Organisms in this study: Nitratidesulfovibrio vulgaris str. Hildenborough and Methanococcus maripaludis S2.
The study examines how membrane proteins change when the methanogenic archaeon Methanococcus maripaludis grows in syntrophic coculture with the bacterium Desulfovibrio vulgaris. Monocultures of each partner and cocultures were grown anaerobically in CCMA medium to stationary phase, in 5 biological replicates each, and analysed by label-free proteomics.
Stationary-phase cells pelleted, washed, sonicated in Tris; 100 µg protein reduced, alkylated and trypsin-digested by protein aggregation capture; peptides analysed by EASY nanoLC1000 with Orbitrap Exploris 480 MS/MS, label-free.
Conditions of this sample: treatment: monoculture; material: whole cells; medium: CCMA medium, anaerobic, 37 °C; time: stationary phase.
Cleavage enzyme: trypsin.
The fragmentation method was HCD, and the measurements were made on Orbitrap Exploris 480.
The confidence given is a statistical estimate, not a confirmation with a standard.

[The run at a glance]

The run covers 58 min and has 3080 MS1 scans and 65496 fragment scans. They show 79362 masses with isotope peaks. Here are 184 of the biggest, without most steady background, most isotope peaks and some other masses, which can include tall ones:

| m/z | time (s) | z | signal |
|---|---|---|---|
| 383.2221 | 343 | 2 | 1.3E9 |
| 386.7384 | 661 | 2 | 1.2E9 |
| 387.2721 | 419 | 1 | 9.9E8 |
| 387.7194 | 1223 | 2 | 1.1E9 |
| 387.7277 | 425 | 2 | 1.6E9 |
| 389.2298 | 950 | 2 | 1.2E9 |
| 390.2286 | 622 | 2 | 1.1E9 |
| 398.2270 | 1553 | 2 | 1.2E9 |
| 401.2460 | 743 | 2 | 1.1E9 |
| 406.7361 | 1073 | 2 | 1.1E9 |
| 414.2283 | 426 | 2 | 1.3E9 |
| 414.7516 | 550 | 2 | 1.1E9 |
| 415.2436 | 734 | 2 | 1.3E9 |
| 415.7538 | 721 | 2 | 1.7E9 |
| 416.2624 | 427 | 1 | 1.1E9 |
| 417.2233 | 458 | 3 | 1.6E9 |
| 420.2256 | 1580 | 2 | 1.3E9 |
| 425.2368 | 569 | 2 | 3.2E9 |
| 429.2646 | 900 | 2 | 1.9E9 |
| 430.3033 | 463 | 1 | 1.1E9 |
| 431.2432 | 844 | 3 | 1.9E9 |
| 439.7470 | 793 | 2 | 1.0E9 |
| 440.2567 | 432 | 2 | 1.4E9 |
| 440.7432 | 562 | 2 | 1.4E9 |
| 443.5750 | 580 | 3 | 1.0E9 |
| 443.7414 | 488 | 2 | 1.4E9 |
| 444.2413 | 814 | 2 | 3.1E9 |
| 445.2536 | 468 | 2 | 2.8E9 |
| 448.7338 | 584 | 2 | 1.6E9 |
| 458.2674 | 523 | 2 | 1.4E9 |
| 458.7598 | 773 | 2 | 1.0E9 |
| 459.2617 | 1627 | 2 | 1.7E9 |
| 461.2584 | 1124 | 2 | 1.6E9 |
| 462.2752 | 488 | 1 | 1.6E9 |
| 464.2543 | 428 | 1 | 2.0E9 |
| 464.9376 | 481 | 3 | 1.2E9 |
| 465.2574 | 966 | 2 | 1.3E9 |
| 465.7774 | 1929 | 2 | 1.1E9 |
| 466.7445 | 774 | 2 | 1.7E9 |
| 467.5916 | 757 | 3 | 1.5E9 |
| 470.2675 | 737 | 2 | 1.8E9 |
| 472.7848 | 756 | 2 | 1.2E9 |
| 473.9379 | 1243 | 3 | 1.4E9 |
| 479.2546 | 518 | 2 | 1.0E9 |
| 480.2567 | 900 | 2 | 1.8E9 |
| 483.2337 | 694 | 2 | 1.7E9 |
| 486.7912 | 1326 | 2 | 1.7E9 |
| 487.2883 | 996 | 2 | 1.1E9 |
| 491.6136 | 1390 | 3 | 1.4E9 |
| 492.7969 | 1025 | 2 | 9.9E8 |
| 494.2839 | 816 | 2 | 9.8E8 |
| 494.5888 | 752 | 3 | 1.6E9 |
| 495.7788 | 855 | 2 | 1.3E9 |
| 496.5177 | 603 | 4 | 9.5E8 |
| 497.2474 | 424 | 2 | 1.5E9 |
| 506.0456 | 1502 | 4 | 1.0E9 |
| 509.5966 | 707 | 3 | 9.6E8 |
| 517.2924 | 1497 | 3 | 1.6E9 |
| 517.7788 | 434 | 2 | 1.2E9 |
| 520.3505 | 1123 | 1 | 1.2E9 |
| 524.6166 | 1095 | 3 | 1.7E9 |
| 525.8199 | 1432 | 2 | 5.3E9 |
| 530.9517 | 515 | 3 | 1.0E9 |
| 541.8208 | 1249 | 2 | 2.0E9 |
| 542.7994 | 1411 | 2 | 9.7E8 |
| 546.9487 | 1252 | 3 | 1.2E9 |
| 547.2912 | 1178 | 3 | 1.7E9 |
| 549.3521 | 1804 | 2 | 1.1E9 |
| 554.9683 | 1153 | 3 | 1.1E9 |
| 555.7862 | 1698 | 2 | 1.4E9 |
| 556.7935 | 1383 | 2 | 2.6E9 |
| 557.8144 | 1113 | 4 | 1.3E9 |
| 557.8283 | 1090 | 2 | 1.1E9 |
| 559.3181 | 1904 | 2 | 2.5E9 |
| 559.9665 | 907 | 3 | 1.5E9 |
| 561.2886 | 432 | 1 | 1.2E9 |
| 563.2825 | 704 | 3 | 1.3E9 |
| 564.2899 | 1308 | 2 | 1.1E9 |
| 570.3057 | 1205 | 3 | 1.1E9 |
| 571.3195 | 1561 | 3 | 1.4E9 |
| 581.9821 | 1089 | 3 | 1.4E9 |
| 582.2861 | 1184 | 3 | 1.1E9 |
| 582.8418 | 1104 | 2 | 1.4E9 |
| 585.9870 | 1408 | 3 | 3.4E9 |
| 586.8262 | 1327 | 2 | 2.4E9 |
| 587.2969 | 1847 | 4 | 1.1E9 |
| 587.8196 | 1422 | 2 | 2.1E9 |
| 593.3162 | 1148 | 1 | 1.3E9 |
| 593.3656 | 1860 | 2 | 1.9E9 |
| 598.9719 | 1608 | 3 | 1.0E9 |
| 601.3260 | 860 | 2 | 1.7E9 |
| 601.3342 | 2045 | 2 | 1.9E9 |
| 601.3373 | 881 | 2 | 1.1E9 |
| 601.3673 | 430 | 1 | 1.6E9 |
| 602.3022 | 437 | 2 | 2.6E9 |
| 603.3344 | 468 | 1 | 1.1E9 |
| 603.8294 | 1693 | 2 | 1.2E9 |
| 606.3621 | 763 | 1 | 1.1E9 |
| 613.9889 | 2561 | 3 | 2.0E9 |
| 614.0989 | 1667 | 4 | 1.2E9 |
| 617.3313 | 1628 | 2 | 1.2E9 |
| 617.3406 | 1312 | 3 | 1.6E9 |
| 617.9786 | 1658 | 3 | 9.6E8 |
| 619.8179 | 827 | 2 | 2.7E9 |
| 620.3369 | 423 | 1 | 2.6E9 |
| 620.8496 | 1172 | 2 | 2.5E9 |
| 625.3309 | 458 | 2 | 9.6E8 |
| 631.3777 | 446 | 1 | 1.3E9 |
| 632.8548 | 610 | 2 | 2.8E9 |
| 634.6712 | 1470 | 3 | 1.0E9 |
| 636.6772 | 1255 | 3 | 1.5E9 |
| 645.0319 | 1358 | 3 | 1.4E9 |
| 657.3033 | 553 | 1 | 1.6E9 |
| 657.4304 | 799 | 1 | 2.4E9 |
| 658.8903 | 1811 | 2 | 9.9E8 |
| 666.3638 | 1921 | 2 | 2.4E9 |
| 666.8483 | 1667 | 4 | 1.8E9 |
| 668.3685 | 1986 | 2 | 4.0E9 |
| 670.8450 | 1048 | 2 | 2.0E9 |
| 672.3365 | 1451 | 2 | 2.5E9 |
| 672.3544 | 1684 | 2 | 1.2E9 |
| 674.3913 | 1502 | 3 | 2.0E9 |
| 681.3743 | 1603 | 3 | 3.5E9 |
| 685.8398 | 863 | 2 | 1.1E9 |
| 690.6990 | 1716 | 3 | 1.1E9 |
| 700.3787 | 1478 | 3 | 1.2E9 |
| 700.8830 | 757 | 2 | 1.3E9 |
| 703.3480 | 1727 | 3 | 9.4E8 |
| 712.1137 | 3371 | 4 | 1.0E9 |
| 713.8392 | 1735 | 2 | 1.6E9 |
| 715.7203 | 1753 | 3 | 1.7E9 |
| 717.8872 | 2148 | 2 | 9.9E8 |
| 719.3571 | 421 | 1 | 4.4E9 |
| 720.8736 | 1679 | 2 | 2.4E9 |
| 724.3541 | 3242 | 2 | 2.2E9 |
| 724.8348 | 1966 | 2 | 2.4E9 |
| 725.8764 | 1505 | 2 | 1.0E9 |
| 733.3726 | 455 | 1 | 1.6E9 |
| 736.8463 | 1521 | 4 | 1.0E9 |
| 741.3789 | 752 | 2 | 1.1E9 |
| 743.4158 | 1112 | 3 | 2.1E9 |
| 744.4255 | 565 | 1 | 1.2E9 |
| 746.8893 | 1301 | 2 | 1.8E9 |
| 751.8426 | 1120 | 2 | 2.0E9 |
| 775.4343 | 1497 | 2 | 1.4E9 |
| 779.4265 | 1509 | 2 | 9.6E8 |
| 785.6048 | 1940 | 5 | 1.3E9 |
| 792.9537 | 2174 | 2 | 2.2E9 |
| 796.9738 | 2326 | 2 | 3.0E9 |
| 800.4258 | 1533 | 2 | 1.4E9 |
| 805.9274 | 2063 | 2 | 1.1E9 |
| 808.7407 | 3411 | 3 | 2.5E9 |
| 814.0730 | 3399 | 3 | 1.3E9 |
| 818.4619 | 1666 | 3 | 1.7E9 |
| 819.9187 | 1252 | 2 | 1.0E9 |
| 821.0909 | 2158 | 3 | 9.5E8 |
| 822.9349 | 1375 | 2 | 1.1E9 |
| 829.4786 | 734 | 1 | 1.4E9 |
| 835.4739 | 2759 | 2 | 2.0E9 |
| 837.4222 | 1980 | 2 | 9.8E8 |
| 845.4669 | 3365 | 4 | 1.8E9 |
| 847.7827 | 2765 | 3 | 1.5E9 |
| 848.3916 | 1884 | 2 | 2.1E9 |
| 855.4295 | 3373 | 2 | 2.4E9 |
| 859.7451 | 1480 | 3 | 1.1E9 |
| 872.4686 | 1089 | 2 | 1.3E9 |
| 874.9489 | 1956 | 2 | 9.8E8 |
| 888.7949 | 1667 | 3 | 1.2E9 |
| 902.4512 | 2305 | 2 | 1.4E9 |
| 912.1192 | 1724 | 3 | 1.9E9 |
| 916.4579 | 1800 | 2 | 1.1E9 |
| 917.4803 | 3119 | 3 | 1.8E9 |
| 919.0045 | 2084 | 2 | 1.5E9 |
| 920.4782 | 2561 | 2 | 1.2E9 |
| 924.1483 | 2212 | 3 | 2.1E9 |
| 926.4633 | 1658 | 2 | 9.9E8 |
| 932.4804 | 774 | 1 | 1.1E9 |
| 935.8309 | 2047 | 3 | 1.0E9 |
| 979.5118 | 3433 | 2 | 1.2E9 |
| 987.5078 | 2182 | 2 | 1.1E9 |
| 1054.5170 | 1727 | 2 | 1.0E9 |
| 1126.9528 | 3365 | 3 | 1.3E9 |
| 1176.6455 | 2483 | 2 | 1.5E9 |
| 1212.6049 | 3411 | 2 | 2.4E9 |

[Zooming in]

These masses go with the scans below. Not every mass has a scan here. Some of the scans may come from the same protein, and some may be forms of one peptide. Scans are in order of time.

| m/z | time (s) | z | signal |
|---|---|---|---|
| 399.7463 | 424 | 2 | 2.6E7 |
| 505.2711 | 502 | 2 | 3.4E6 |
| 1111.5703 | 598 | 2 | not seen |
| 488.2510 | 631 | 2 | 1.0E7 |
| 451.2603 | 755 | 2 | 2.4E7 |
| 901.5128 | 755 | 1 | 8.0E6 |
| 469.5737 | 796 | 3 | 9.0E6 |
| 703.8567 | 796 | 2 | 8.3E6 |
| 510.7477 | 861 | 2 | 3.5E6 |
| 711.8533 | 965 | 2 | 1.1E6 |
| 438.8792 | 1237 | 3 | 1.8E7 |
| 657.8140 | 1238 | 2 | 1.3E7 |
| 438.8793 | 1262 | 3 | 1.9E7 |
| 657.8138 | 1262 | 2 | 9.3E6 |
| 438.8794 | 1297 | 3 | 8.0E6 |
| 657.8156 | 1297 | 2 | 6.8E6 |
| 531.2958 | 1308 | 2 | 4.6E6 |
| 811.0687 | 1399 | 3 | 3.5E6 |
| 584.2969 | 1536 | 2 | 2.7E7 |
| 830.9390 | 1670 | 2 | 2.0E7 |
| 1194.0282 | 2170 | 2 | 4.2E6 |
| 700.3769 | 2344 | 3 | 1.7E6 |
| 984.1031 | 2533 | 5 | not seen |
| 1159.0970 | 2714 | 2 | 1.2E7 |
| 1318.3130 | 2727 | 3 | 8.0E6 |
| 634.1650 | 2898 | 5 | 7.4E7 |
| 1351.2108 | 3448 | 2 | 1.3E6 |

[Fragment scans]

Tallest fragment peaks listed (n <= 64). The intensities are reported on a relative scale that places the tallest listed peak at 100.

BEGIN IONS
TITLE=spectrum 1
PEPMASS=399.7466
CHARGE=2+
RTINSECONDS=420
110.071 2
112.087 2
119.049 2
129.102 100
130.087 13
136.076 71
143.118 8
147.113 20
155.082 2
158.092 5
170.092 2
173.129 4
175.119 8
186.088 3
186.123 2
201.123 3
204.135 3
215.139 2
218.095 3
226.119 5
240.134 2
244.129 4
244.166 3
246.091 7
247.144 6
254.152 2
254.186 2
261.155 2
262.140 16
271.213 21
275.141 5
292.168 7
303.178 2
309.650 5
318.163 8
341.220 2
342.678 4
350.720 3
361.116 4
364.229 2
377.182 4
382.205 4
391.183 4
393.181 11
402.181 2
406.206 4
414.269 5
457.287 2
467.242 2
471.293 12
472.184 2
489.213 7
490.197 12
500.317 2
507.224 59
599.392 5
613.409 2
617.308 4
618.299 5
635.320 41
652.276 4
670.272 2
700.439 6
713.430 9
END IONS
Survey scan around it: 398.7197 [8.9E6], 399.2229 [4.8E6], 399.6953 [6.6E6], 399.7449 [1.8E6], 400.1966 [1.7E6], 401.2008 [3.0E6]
Fragment matches:
- 147.113: y1
- 244.166: y2
- 500.317: y4
- 613.409: y5
- 364.229: y6++
- 186.088: b2
- 129.102: y1-H2O
- 130.087: y1-NH3
- 158.092: a2
Hits:
1) ANIQKPK (prob. 70%)

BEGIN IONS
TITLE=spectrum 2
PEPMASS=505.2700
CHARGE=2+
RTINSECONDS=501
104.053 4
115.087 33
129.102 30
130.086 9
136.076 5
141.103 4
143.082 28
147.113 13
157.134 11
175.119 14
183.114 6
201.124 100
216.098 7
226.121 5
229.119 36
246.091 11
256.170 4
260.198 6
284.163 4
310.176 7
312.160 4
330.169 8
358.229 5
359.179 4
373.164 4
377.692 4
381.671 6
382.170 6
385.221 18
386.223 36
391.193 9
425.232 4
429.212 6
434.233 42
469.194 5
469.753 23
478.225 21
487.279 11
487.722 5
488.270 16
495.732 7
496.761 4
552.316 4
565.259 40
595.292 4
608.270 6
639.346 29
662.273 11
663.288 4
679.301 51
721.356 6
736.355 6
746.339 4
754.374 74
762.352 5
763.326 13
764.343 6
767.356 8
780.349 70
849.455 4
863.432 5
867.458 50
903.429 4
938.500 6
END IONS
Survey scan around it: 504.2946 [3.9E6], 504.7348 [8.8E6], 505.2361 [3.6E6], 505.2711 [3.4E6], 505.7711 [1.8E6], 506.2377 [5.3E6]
Fragment matches:
- 147.113: y1
- 310.176: y2
- 552.316: y4
- 639.346: y5
- 754.374: y6
- 377.692: y6++
- 867.458: y7
- 434.233: y7++
- 938.500: y8
- 469.753: y8++
- 143.082: b2
- 256.170: b3
- 863.432: b8
- 129.102: y1-H2O
- 130.086: y1-NH3
- 736.355: y6-H2O
- 849.455: y7-H2O
- 425.232: y7-H2O++
- 115.087: a2
- 496.761: prec-NH3++
- 136.076: imm(Y)
Hits:
1) AALDSNKYK (prob. 99%)

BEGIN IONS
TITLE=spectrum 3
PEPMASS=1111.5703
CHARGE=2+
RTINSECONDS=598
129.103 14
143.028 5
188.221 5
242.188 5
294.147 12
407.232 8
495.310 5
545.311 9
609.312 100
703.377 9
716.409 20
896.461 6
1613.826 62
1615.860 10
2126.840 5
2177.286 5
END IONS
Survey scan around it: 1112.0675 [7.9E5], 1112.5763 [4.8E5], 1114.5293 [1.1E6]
Fragment matches: no ion series assigned
Hits: unknown

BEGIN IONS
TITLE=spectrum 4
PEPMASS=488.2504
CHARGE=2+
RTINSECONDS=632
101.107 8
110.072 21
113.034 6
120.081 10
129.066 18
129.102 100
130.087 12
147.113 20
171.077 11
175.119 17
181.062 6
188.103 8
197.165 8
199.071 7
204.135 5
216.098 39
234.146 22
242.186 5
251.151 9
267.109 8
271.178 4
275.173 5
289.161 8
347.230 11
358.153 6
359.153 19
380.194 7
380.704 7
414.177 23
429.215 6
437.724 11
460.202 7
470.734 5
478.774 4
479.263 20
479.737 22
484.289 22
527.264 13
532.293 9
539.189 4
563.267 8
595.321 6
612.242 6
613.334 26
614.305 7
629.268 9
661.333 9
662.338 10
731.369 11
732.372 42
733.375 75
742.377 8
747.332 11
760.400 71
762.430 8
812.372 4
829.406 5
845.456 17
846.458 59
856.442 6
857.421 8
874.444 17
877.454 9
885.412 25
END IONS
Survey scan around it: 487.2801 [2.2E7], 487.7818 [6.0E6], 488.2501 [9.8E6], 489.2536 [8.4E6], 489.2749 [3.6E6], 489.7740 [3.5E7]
Fragment matches:
- 147.113: y1
- 234.146: y2
- 347.230: y3
- 484.289: y4
- 613.334: y5
- 760.400: y6
- 380.704: y6++
- 874.444: y7
- 437.724: y7++
- 216.098: b2
- 629.268: b5
- 129.102: y1-H2O
- 130.087: y1-NH3
- 595.321: y5-H2O
- 857.421: y7-NH3
- 429.215: y7-NH3++
- 199.071: b2-NH3
- 612.242: b5-NH3
- 188.103: a2
- 479.737: prec-NH3++
- 380.194: int. EHI
- 414.177: int. FEH
- 527.264: int. FEHI
- 101.107: imm(K)
- 110.072: imm(H)
- 120.081: imm(F)
Hits:
1) TNFEHISK (prob. 99%)

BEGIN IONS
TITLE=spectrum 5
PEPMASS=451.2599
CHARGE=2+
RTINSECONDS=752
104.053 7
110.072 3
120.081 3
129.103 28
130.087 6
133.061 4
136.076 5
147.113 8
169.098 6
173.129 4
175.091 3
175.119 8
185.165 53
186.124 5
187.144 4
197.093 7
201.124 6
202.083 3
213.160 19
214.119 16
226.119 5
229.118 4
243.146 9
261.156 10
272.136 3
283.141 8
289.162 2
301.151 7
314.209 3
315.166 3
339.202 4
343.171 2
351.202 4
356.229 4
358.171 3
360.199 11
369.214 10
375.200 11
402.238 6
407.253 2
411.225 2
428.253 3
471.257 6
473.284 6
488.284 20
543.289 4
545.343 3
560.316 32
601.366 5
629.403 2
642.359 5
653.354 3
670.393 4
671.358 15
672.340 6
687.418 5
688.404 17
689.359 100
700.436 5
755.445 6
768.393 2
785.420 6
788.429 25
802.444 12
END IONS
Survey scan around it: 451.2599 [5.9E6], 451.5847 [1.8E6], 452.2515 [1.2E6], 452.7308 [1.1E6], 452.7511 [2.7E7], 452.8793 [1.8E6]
Fragment matches:
- 175.119: y1
- 289.162: y2
- 360.199: y3
- 473.284: y4
- 560.316: y5
- 689.359: y6
- 788.429: y7
- 213.160: b2
- 272.136: y2-NH3
- 343.171: y3-NH3
- 543.289: y5-NH3
- 411.225: b4-H2O
- 185.165: a2
- 314.209: a3
- 173.129: int. SI-CO
- 201.124: int. SI
- 229.118: int. VE
Hits:
1) IVESIANR (prob. 99%)
Probably co-isolated: VNSILNKN (2+), giving y1 133.061, b2 214.119, y2 261.156, b3 301.151, y3 375.200, y4 488.284, y5 601.366, y6 688.404, y7 802.444

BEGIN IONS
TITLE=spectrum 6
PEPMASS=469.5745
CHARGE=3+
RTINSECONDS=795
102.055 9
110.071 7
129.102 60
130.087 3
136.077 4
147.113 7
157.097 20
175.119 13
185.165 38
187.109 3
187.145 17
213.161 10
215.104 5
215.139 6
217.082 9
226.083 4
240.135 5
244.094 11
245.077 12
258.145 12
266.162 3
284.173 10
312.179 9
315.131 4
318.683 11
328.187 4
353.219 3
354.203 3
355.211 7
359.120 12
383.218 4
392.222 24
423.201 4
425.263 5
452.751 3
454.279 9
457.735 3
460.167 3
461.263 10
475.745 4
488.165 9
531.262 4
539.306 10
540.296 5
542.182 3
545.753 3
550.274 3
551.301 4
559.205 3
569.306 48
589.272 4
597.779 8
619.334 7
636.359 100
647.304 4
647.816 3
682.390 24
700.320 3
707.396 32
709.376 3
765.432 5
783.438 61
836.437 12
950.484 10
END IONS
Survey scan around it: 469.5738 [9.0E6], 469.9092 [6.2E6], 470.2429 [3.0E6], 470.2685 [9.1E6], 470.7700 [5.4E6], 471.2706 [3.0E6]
Fragment matches:
- 175.119: y1
- 312.179: y2
- 425.263: y3
- 539.306: y4
- 636.359: y5
- 318.683: y5++
- 707.396: y6
- 354.203: y6++
- 836.437: y7
- 950.484: y8
- 475.745: y8++
- 597.779: y10++
- 213.161: b2
- 328.187: b3
- 700.320: b6
- 619.334: y5-NH3
- 531.262: y9-H2O++
- 589.272: y10-NH3++
- 185.165: a2
- 315.131: int. NEA
- 359.120: int. DEN
- 488.165: int. DENE
- 102.055: imm(E)
- 110.071: imm(H)
Hits:
1) IVDENEAPNLHR (prob. 99%)
Probably co-isolated: GVTIDVAHK (2+), giving y1 147.113, b2 157.097, b3 258.145, y2 284.173, y3 355.211, y4 454.279, y5 569.306, y6 682.390, y7 783.438

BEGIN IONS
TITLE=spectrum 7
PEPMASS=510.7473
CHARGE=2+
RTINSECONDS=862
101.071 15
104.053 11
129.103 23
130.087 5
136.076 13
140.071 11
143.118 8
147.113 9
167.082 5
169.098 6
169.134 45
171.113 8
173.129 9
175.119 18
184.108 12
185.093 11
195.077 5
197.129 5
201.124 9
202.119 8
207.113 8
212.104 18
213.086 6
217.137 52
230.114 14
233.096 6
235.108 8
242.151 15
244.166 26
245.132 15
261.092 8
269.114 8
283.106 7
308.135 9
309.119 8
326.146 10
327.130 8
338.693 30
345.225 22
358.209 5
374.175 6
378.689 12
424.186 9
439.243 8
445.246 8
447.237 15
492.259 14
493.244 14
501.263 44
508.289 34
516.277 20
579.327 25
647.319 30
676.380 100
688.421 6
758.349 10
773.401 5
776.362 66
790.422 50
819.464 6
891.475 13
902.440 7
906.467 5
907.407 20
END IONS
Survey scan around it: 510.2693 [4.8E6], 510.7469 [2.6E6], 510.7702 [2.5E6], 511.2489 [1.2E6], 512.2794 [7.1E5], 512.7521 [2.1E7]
Fragment matches:
- 147.113: y1
- 244.166: y2
- 358.209: y3
- 445.246: y4
- 516.277: y5
- 647.319: y6
- 776.362: y7
- 907.407: y8
- 245.132: b2
- 374.175: b3
- 129.103: y1-H2O
- 130.087: y1-NH3
- 758.349: y7-H2O
- 217.137: a2
- 104.053: imm(M)
Hits:
1) LMEMASNPK (prob. 99%)

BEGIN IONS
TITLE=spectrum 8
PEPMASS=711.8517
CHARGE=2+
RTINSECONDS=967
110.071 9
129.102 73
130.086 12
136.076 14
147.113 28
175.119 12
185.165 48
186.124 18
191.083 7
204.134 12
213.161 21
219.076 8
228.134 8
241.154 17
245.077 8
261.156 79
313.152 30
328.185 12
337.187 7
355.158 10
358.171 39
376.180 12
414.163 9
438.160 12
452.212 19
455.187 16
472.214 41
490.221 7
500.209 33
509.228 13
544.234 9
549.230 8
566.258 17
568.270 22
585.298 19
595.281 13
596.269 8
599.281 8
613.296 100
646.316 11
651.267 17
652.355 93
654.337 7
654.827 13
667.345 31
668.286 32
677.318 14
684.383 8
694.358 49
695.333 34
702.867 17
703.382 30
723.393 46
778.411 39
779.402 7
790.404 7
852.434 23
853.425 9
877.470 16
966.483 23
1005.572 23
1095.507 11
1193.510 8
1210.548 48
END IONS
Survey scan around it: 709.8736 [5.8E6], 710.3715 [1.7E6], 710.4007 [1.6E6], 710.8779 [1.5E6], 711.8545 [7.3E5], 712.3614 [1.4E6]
Relative to scan 6, the neutral mass is about 15.99 Da heavier. Shared peaks include that scan's b2, b3 and y1. Moved by the same mass: that scan's y5 to 652.355, y6 to 723.393, y7 to 852.434, y8 to 966.483.
Fragment matches:
- 175.119: y1
- 652.355: y5
- 723.393: y6
- 852.434: y7
- 966.483: y8
- 1095.507: y9
- 1210.548: y10
- 213.161: b2
- 328.185: b3
- 1193.510: y10-NH3
- 646.316: y11-H2O++
- 185.165: a2
- 110.071: imm(H)
Hits:
1) IVDENEAPNLH(ox)R (prob. 60%)
2) IVDENEAP(ox)NLHR (prob. 10%)
Localization is not certain.

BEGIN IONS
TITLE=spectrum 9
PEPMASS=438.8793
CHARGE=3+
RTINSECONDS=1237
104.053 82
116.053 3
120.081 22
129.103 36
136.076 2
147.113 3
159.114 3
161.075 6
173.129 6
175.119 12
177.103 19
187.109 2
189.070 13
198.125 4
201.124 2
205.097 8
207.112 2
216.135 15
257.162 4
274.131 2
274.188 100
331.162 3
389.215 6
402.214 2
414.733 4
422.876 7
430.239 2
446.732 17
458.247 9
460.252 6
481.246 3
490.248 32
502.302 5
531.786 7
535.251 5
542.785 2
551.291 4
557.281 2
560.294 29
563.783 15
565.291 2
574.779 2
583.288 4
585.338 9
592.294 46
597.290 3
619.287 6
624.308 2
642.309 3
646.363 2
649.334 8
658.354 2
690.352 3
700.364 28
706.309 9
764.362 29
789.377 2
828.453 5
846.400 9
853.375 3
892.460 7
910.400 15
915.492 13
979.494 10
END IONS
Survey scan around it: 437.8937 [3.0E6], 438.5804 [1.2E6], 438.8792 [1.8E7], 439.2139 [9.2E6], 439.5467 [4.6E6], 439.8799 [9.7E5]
Fragment matches:
- 175.119: y1
- 274.188: y2
- 389.215: y3
- 502.302: y4
- 649.334: y5
- 764.362: y6
- 892.460: y7
- 446.732: y7++
- 979.494: y8
- 490.248: y8++
- 563.783: y9++
- 592.294: y10++
- 189.070: b2
- 257.162: y2-NH3
- 585.338: y5-CH4SO
- 700.364: y6-CH4SO
- 414.733: y7-CH4SO++
- 915.492: y8-CH4SO
- 458.247: y8-CH4SO++
- 481.246: y8-H2O++
- 531.786: y9-CH4SO++
- 560.294: y10-CH4SO++
- 583.288: y10-H2O++
- 161.075: a2
- 177.103: int. GF-CO
- 198.125: int. SK-H2O
- 205.097: int. GF
- 216.135: int. SK
- 331.162: int. SKD
- 104.053: imm(M)
- 120.081: imm(F)
Hits:
1) MGFSKDM(ox)IDVR (prob. 99%)

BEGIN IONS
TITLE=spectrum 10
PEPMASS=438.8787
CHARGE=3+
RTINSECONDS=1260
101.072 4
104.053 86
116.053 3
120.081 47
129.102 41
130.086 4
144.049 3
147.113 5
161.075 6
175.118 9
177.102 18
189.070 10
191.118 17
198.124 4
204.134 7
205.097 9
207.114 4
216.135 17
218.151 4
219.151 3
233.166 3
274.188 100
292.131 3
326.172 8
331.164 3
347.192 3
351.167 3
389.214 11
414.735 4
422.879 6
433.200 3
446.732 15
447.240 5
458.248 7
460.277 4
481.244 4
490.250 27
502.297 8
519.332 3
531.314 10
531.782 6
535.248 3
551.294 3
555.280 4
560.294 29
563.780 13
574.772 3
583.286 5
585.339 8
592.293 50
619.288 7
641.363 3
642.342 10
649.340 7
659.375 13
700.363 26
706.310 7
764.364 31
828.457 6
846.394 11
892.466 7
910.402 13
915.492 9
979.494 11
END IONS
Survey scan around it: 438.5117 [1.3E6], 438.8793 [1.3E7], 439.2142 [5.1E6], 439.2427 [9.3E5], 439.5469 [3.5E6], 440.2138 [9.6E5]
The same precursor as scan 9 and at about the same time. Shared peaks include scan 9's y5, y6, y7, y7++, y8, y8++, y9++ and y10++.
Fragment matches:
- 175.118: y1
- 274.188: y2
- 389.214: y3
- 502.297: y4
- 649.340: y5
- 764.364: y6
- 892.466: y7
- 446.732: y7++
- 979.494: y8
- 490.250: y8++
- 563.780: y9++
- 592.293: y10++
- 189.070: b2
- 585.339: y5-CH4SO
- 700.363: y6-CH4SO
- 828.457: y7-CH4SO
- 414.735: y7-CH4SO++
- 915.492: y8-CH4SO
- 458.248: y8-CH4SO++
- 481.244: y8-H2O++
- 531.782: y9-CH4SO++
- 560.294: y10-CH4SO++
- 583.286: y10-H2O++
- 161.075: a2
- 433.200: prec-NH3+++
- 177.102: int. GF-CO
- 198.124: int. SK-H2O
- 205.097: int. GF
- 216.135: int. SK
- 292.131: int. GFS
- 331.164: int. SKD
- 104.053: imm(M)
- 120.081: imm(F)
Hits:
1) MGFSKDM(ox)IDVR (prob. 99%)

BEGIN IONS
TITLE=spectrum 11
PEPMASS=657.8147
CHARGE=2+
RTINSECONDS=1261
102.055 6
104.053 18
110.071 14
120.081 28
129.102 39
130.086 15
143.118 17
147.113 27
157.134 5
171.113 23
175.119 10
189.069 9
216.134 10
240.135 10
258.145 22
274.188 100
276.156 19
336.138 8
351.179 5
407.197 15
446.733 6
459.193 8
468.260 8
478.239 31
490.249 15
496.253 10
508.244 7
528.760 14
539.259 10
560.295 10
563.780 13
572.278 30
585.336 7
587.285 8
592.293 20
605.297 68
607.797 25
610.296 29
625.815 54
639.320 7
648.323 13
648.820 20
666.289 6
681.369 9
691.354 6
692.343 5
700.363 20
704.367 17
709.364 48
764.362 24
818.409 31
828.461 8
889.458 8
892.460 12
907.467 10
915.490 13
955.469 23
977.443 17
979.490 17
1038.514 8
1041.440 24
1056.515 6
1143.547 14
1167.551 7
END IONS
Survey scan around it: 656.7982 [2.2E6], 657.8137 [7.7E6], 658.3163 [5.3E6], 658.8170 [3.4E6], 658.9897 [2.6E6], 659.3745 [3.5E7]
The same neutral mass as scan 10, in a different charge state and at about the same time. The peaks in common include that scan's y2, y6, y7, y7++, y8, y8++, y9++ and y10++.
Fragment matches:
- 175.119: y1
- 274.188: y2
- 764.362: y6
- 892.460: y7
- 446.733: y7++
- 979.490: y8
- 490.249: y8++
- 563.780: y9++
- 592.293: y10++
- 189.069: b2
- 336.138: b3
- 666.289: b6
- 1041.440: b9
- 585.336: y5-CH4SO
- 700.363: y6-CH4SO
- 828.461: y7-CH4SO
- 915.490: y8-CH4SO
- 560.295: y10-CH4SO++
- 977.443: b9-CH4SO
- 625.815: prec-CH4SO++
- 104.053: imm(M)
- 120.081: imm(F)
Hits:
1) MGFSKDM(ox)IDVR (prob. 99%)

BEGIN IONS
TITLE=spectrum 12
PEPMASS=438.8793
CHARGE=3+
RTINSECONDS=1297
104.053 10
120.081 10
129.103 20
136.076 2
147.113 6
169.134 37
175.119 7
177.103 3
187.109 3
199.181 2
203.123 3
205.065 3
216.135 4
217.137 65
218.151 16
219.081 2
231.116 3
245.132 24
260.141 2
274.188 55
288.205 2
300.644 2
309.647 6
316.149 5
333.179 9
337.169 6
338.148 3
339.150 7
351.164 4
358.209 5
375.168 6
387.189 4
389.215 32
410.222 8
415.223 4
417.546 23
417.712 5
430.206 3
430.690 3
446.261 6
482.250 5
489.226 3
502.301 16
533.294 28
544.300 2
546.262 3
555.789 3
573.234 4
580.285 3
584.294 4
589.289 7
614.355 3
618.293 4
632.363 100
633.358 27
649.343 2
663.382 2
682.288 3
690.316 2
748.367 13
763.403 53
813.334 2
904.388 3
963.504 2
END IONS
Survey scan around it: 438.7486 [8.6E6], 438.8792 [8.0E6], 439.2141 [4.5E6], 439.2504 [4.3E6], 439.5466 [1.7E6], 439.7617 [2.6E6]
Same precursor as scan 9. A modification may sit on another residue here, which would move the fragments between the two sites. Recurring here: that scan's y1, y2, y3 and y4.
Fragment matches:
- 175.119: y1
- 274.188: y2
- 389.215: y3
- 502.301: y4
- 748.367: y6
- 963.504: y8
- 482.250: y8++
- 555.789: y9++
- 584.294: y10++
- 205.065: b2
- 682.288: b6
- 813.334: b7
- 375.168: b4-CH4SO
- 618.293: b6-CH4SO
- 417.546: prec-CH4SO+++
- 104.053: imm(M)
- 120.081: imm(F)
Hits:
1) M(ox)GFSKDMIDVR (prob. 99%)
Probably co-isolated: IMVSLDAK (2+), giving y1 147.113, y2 218.151, b2 245.132, y3 333.179, y4 446.261, y5 533.294, y6 632.363, y7 763.403

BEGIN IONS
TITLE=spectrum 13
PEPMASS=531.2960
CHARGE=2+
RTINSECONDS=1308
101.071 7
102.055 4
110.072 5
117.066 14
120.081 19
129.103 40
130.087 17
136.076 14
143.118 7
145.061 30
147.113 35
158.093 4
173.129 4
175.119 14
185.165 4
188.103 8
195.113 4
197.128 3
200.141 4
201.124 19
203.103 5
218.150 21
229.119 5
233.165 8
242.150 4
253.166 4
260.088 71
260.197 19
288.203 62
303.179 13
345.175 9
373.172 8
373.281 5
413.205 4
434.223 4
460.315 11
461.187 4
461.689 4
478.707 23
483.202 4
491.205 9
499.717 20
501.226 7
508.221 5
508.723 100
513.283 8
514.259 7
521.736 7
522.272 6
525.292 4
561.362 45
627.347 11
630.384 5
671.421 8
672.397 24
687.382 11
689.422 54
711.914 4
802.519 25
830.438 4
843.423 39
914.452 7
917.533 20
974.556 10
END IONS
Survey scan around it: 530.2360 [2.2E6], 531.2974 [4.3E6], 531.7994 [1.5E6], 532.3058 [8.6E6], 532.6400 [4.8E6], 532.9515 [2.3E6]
Fragment matches:
- 147.113: y1
- 260.197: y2
- 373.281: y3
- 460.315: y4
- 561.362: y5
- 689.422: y6
- 917.533: y8
- 974.556: y9
- 145.061: b2
- 260.088: b3
- 373.172: b4
- 129.103: y1-H2O
- 130.087: y1-NH3
- 672.397: y6-NH3
- 117.066: a2
- 345.175: a4
- 173.129: int. SI-CO
- 201.124: int. SI
- 229.119: int. DL
- 242.150: int. LQ
- 101.071: imm(Q)
Hits:
1) SGDLQTSILK (prob. 99%)

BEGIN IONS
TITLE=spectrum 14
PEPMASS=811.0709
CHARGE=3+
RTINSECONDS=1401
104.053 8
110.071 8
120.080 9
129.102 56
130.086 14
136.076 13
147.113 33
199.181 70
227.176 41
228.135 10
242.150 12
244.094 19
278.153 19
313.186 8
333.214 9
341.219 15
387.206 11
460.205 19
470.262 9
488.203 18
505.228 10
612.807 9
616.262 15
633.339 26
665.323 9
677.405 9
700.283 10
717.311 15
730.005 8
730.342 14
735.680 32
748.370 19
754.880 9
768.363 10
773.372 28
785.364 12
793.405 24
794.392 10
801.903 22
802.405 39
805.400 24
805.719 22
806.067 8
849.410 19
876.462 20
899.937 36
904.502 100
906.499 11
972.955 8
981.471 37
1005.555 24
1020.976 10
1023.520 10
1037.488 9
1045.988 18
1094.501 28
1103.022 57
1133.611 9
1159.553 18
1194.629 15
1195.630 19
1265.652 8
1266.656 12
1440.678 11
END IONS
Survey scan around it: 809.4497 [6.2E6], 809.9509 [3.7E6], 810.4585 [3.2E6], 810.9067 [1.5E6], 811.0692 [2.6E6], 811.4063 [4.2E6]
Fragment matches:
- 147.113: y1
- 278.153: y2
- 633.339: y5
- 748.370: y6
- 876.462: y7
- 1023.520: y8
- 612.807: y10++
- 1440.678: y12
- 785.364: y13++
- 849.410: y14++
- 981.471: y16++
- 1045.988: y17++
- 1103.022: y18++
- 735.680: y18+++
- 1159.553: y19++
- 773.372: y19+++
- 227.176: b2
- 341.219: b3
- 470.262: b4
- 899.937: b15++
- 1020.976: b17++
- 129.102: y1-H2O
- 130.086: y1-NH3
- 972.955: y16-NH3++
- 1037.488: y17-NH3++
- 1094.501: y18-NH3++
- 199.181: a2
- 805.400: prec-NH3+++
- 228.135: int. LN
- 242.150: int. QL
- 244.094: int. NE
- 104.053: imm(M)
- 120.080: imm(F)
- 136.076: imm(Y)
Hits:
1) ILNEYTKESENSFKDNQLMK (prob. 99%)

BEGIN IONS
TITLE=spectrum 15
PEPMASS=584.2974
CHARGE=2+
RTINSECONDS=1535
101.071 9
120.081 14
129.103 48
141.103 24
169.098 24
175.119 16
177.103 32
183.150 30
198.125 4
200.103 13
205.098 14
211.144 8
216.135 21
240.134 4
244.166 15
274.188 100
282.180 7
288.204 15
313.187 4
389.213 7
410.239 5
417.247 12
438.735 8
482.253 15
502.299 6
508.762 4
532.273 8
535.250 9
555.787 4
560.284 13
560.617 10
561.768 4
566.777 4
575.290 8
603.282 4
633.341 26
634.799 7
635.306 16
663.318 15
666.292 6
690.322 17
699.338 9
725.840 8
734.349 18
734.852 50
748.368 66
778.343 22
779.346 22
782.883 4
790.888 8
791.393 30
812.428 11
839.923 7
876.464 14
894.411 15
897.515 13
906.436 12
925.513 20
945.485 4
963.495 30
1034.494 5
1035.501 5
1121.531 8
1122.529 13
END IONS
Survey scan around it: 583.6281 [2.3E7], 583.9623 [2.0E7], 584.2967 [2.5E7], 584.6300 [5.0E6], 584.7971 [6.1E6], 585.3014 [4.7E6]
Against scan 10, this peptide measures about 147.03 Da lighter. Shared peaks include scan 10's y1, y2, y3 and y4.
Fragment matches:
- 175.119: y1
- 274.188: y2
- 389.213: y3
- 502.299: y4
- 633.341: y5
- 748.368: y6
- 876.464: y7
- 438.735: y7++
- 963.495: y8
- 482.253: y8++
- 555.787: y9++
- 205.098: b2
- 535.250: b5
- 666.292: b6
- 894.411: b8
- 945.485: y8-H2O
- 177.103: a2
- 575.290: prec-H2O++
- 120.081: imm(F)
Hits:
1) GFSKDMIDVR (prob. 99%)

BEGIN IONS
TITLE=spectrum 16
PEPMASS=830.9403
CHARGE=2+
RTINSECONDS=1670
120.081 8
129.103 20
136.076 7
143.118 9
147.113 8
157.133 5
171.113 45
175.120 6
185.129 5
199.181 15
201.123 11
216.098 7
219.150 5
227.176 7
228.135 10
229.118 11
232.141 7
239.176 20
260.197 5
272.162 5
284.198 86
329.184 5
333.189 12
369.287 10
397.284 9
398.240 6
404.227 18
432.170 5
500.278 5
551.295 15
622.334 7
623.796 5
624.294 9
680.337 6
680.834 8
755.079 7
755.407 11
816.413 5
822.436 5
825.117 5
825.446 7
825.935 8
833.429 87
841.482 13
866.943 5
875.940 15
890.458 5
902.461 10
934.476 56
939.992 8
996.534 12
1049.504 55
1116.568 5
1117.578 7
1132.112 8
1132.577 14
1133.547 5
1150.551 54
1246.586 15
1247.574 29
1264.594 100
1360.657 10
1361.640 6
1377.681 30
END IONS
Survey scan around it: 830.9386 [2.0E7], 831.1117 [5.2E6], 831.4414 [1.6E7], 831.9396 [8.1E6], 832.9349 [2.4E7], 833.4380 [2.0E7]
Fragment matches:
- 175.120: y1
- 232.141: y2
- 333.189: y3
- 404.227: y4
- 551.295: y5
- 622.334: y6
- 833.429: y8
- 934.476: y9
- 1049.504: y10
- 1150.551: y11
- 1264.594: y12
- 1377.681: y13
- 171.113: b2
- 284.198: b3
- 397.284: b4
- 1246.586: y12-H2O
- 1247.574: y12-NH3
- 623.796: y12-H2O++
- 624.294: y12-NH3++
- 1360.657: y13-NH3
- 680.337: y13-H2O++
- 680.834: y13-NH3++
- 143.118: a2
- 369.287: a4
- 157.133: int. AI-CO
- 185.129: int. AI
- 199.181: int. II-CO
- 216.098: int. NT
- 227.176: int. II
- 228.135: int. IN
- 329.184: int. INT
- 120.081: imm(F)
Hits:
1) VAIINTDTPNAFATGR (prob. 99%)

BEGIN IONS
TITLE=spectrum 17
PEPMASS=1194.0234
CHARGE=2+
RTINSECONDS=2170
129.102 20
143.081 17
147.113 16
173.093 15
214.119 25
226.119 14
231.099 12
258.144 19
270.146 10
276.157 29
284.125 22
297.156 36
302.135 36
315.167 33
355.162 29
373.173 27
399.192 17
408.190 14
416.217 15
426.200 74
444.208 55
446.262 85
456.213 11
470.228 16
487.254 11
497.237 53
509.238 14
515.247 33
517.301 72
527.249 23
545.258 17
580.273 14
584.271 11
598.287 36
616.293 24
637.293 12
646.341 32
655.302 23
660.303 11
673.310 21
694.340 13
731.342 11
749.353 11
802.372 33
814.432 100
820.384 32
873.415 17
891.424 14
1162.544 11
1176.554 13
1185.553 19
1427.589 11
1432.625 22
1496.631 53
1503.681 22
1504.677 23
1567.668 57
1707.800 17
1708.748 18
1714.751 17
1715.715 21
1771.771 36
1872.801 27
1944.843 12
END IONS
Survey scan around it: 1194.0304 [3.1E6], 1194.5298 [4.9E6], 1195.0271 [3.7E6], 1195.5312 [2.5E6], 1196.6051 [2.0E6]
Fragment matches: no ion series assigned
Hits: no peptide assigned

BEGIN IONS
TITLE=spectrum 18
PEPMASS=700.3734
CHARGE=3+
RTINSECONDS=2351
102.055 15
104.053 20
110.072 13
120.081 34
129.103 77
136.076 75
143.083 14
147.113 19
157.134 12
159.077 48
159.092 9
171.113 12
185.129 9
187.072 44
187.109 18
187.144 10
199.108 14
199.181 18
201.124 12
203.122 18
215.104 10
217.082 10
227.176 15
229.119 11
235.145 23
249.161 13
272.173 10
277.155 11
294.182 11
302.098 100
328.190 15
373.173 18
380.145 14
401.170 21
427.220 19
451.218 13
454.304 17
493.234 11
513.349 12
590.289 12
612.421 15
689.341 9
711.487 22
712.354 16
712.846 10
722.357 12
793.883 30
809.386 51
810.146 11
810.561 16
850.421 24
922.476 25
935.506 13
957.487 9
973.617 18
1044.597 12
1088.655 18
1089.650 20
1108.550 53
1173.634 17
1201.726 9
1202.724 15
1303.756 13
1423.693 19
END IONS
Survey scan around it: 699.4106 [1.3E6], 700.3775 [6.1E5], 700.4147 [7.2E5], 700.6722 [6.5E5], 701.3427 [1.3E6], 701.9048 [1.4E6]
Fragment matches: no ion series assigned
Hits: not identified

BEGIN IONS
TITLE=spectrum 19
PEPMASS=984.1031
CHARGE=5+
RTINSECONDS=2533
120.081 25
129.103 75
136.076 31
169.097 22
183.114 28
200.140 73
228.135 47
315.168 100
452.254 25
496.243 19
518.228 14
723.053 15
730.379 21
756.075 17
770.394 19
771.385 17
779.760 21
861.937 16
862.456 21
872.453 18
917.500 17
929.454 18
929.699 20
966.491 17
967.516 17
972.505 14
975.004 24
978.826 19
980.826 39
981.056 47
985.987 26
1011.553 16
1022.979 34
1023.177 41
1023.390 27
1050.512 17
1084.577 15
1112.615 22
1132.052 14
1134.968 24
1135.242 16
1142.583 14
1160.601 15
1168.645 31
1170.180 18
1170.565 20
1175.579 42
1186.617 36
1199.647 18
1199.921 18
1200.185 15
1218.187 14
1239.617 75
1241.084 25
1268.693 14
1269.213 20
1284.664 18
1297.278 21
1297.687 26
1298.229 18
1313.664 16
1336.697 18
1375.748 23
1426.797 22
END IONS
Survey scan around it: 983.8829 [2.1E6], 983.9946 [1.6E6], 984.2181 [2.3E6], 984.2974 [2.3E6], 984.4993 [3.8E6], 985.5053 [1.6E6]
Fragment matches: no ion series assigned
Hits: no reliable match

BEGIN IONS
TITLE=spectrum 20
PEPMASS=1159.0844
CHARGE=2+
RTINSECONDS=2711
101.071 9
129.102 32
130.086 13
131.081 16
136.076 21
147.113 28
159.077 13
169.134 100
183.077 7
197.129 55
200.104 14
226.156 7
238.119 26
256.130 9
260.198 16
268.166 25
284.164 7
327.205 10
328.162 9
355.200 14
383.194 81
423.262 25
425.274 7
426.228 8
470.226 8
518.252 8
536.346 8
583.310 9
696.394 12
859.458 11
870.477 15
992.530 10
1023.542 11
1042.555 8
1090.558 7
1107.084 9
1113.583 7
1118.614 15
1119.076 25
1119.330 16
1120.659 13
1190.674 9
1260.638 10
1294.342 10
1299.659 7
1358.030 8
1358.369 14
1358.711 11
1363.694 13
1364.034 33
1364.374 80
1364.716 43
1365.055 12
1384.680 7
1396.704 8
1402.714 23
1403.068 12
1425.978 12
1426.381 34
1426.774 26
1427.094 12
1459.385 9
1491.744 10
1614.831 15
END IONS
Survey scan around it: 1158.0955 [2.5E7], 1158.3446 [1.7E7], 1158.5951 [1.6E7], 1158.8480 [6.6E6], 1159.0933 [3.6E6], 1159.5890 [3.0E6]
Fragment matches: no ion series assigned
Hits: not identified

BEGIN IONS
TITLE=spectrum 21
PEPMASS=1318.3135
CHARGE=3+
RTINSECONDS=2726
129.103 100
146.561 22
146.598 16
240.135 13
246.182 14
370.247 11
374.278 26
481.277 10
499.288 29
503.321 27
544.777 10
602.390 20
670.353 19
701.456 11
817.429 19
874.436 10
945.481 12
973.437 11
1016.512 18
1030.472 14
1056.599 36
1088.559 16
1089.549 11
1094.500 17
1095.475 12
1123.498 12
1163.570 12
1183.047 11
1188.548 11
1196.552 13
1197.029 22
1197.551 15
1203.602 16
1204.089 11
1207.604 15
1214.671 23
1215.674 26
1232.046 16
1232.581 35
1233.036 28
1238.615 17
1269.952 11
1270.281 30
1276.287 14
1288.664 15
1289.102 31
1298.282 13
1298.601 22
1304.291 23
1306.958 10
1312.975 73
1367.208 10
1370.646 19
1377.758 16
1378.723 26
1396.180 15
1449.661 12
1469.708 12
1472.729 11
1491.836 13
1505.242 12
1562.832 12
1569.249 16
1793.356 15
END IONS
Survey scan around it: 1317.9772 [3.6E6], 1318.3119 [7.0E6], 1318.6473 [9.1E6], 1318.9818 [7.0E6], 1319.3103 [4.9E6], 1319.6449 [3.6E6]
Fragment matches:
- 246.182: y2
- 374.278: y3
- 503.321: y4
- 602.390: y5
- 701.456: y6
- 1056.599: y9
- 1214.671: y11
- 370.247: b4
- 499.288: b5
- 670.353: b7
- 817.429: b8
- 874.436: b9
- 945.481: b10
- 1016.512: b11
- 1163.570: b12
- 973.437: b19++
- 1094.500: b21++
- 1196.552: b23++
- 129.103: y1-H2O
- 481.277: b5-H2O
- 1203.602: b13-NH3
- 1215.674: y11 isotope
Hits:
1) AGLKEGNFGAAFGNVDEHMLEGFALYGTPEEVVEKVK (prob. 75%)

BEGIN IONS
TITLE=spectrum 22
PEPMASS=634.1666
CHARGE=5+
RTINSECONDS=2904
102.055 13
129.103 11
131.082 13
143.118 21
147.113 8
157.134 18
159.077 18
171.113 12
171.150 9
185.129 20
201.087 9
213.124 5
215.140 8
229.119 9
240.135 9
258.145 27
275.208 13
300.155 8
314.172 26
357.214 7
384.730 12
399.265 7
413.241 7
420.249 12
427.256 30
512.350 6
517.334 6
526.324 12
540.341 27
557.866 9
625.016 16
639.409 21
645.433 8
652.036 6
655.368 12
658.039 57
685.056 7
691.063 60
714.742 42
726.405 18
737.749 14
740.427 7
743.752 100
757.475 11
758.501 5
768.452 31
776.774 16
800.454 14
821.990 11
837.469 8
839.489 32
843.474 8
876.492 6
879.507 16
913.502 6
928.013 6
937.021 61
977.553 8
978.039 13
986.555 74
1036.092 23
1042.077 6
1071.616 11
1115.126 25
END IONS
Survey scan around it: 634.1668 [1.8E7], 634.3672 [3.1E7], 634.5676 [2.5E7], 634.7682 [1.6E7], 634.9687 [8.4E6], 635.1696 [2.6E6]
Fragment matches: no ion series assigned
Hits: unassigned

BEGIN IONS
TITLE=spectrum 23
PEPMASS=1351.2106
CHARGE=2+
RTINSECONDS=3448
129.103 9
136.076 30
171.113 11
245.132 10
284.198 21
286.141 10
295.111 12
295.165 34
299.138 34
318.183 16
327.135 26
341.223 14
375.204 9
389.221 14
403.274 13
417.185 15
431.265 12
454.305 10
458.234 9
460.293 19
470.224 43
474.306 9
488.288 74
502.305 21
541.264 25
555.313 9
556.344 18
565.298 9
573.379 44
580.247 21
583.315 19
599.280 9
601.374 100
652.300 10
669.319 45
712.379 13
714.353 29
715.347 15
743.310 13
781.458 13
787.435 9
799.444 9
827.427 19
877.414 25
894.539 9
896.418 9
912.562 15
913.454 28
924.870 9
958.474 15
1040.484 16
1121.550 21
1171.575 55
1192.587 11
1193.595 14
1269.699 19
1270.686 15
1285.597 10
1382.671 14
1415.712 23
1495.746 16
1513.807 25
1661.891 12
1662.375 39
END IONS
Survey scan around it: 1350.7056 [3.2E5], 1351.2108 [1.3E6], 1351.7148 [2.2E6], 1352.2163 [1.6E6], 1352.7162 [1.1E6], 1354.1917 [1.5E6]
Fragment matches: no ion series assigned
Hits: no confident match

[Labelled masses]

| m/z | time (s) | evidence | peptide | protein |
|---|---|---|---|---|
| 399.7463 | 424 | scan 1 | ANIQKPK (uncertain) | htpX, if the peptide is right |
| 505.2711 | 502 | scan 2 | AALDSNKYK | Putative lmo0304 (Q6LZ70) |
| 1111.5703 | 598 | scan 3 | unassigned | - |
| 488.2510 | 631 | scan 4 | TNFEHISK | Putative lmo0304 (Q6LZ70) |
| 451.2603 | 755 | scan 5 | IVESIANR | htpX |
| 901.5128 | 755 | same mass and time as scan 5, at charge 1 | IVESIANR | htpX |
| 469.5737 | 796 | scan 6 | IVDENEAPNLHR | htpX |
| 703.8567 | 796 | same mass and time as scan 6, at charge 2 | IVDENEAPNLHR | htpX |
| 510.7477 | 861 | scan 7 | LMEMASNPK | htpX |
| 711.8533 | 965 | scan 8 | IVDENEAPNLH(ox)R (uncertain) | htpX, if the peptide is right |
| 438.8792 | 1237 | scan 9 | MGFSKDM(ox)IDVR | MMP1406 |
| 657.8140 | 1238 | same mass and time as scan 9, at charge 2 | MGFSKDM(ox)IDVR | MMP1406 |
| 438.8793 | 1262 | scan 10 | MGFSKDM(ox)IDVR | MMP1406 |
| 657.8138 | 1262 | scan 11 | MGFSKDM(ox)IDVR | MMP1406 |
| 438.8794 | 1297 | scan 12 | M(ox)GFSKDMIDVR | MMP1406 |
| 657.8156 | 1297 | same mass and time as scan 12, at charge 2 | M(ox)GFSKDMIDVR | MMP1406 |
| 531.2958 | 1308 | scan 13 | SGDLQTSILK | Putative lmo0304 (Q6LZ70) |
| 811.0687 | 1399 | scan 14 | ILNEYTKESENSFKDNQLMK | Putative lmo0304 (Q6LZ70) |
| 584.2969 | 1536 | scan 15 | GFSKDMIDVR | MMP1406 |
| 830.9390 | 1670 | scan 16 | VAIINTDTPNAFATGR | htpX |
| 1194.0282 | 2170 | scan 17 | unassigned | - |
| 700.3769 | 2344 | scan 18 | unassigned | - |
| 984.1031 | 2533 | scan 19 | unassigned | - |
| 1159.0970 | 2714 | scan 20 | unassigned | - |
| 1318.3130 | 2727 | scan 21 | AGLKEGNFGAAFGNVDEHMLEGFALYGTPEEVVEKVK (uncertain) | - |
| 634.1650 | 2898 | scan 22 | unassigned | - |
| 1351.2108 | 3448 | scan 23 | unassigned | - |

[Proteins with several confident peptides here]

- Scans 2, 4, 13 and 14: 4 peptides of Putative lmo0304 (MMP0759, Q6LZ70). These scans cover residues 2-31, 45-53 and 258-265 of its 394 residues.
- Scans 5, 6, 7 and 16: 4 peptides of Protease HtpX homolog (htpX, Q6M072). These scans cover residues 59-78, 86-101 and 274-282 of its 285 residues. Scans 1 and 8 may belong here too.
- Scans 9, 10, 11, 12 and 15: 2 peptides of Protein translation factor SUI1 homolog (MMP1406, Q6LXE5). These scans cover residues 92-102 of its 102 residues.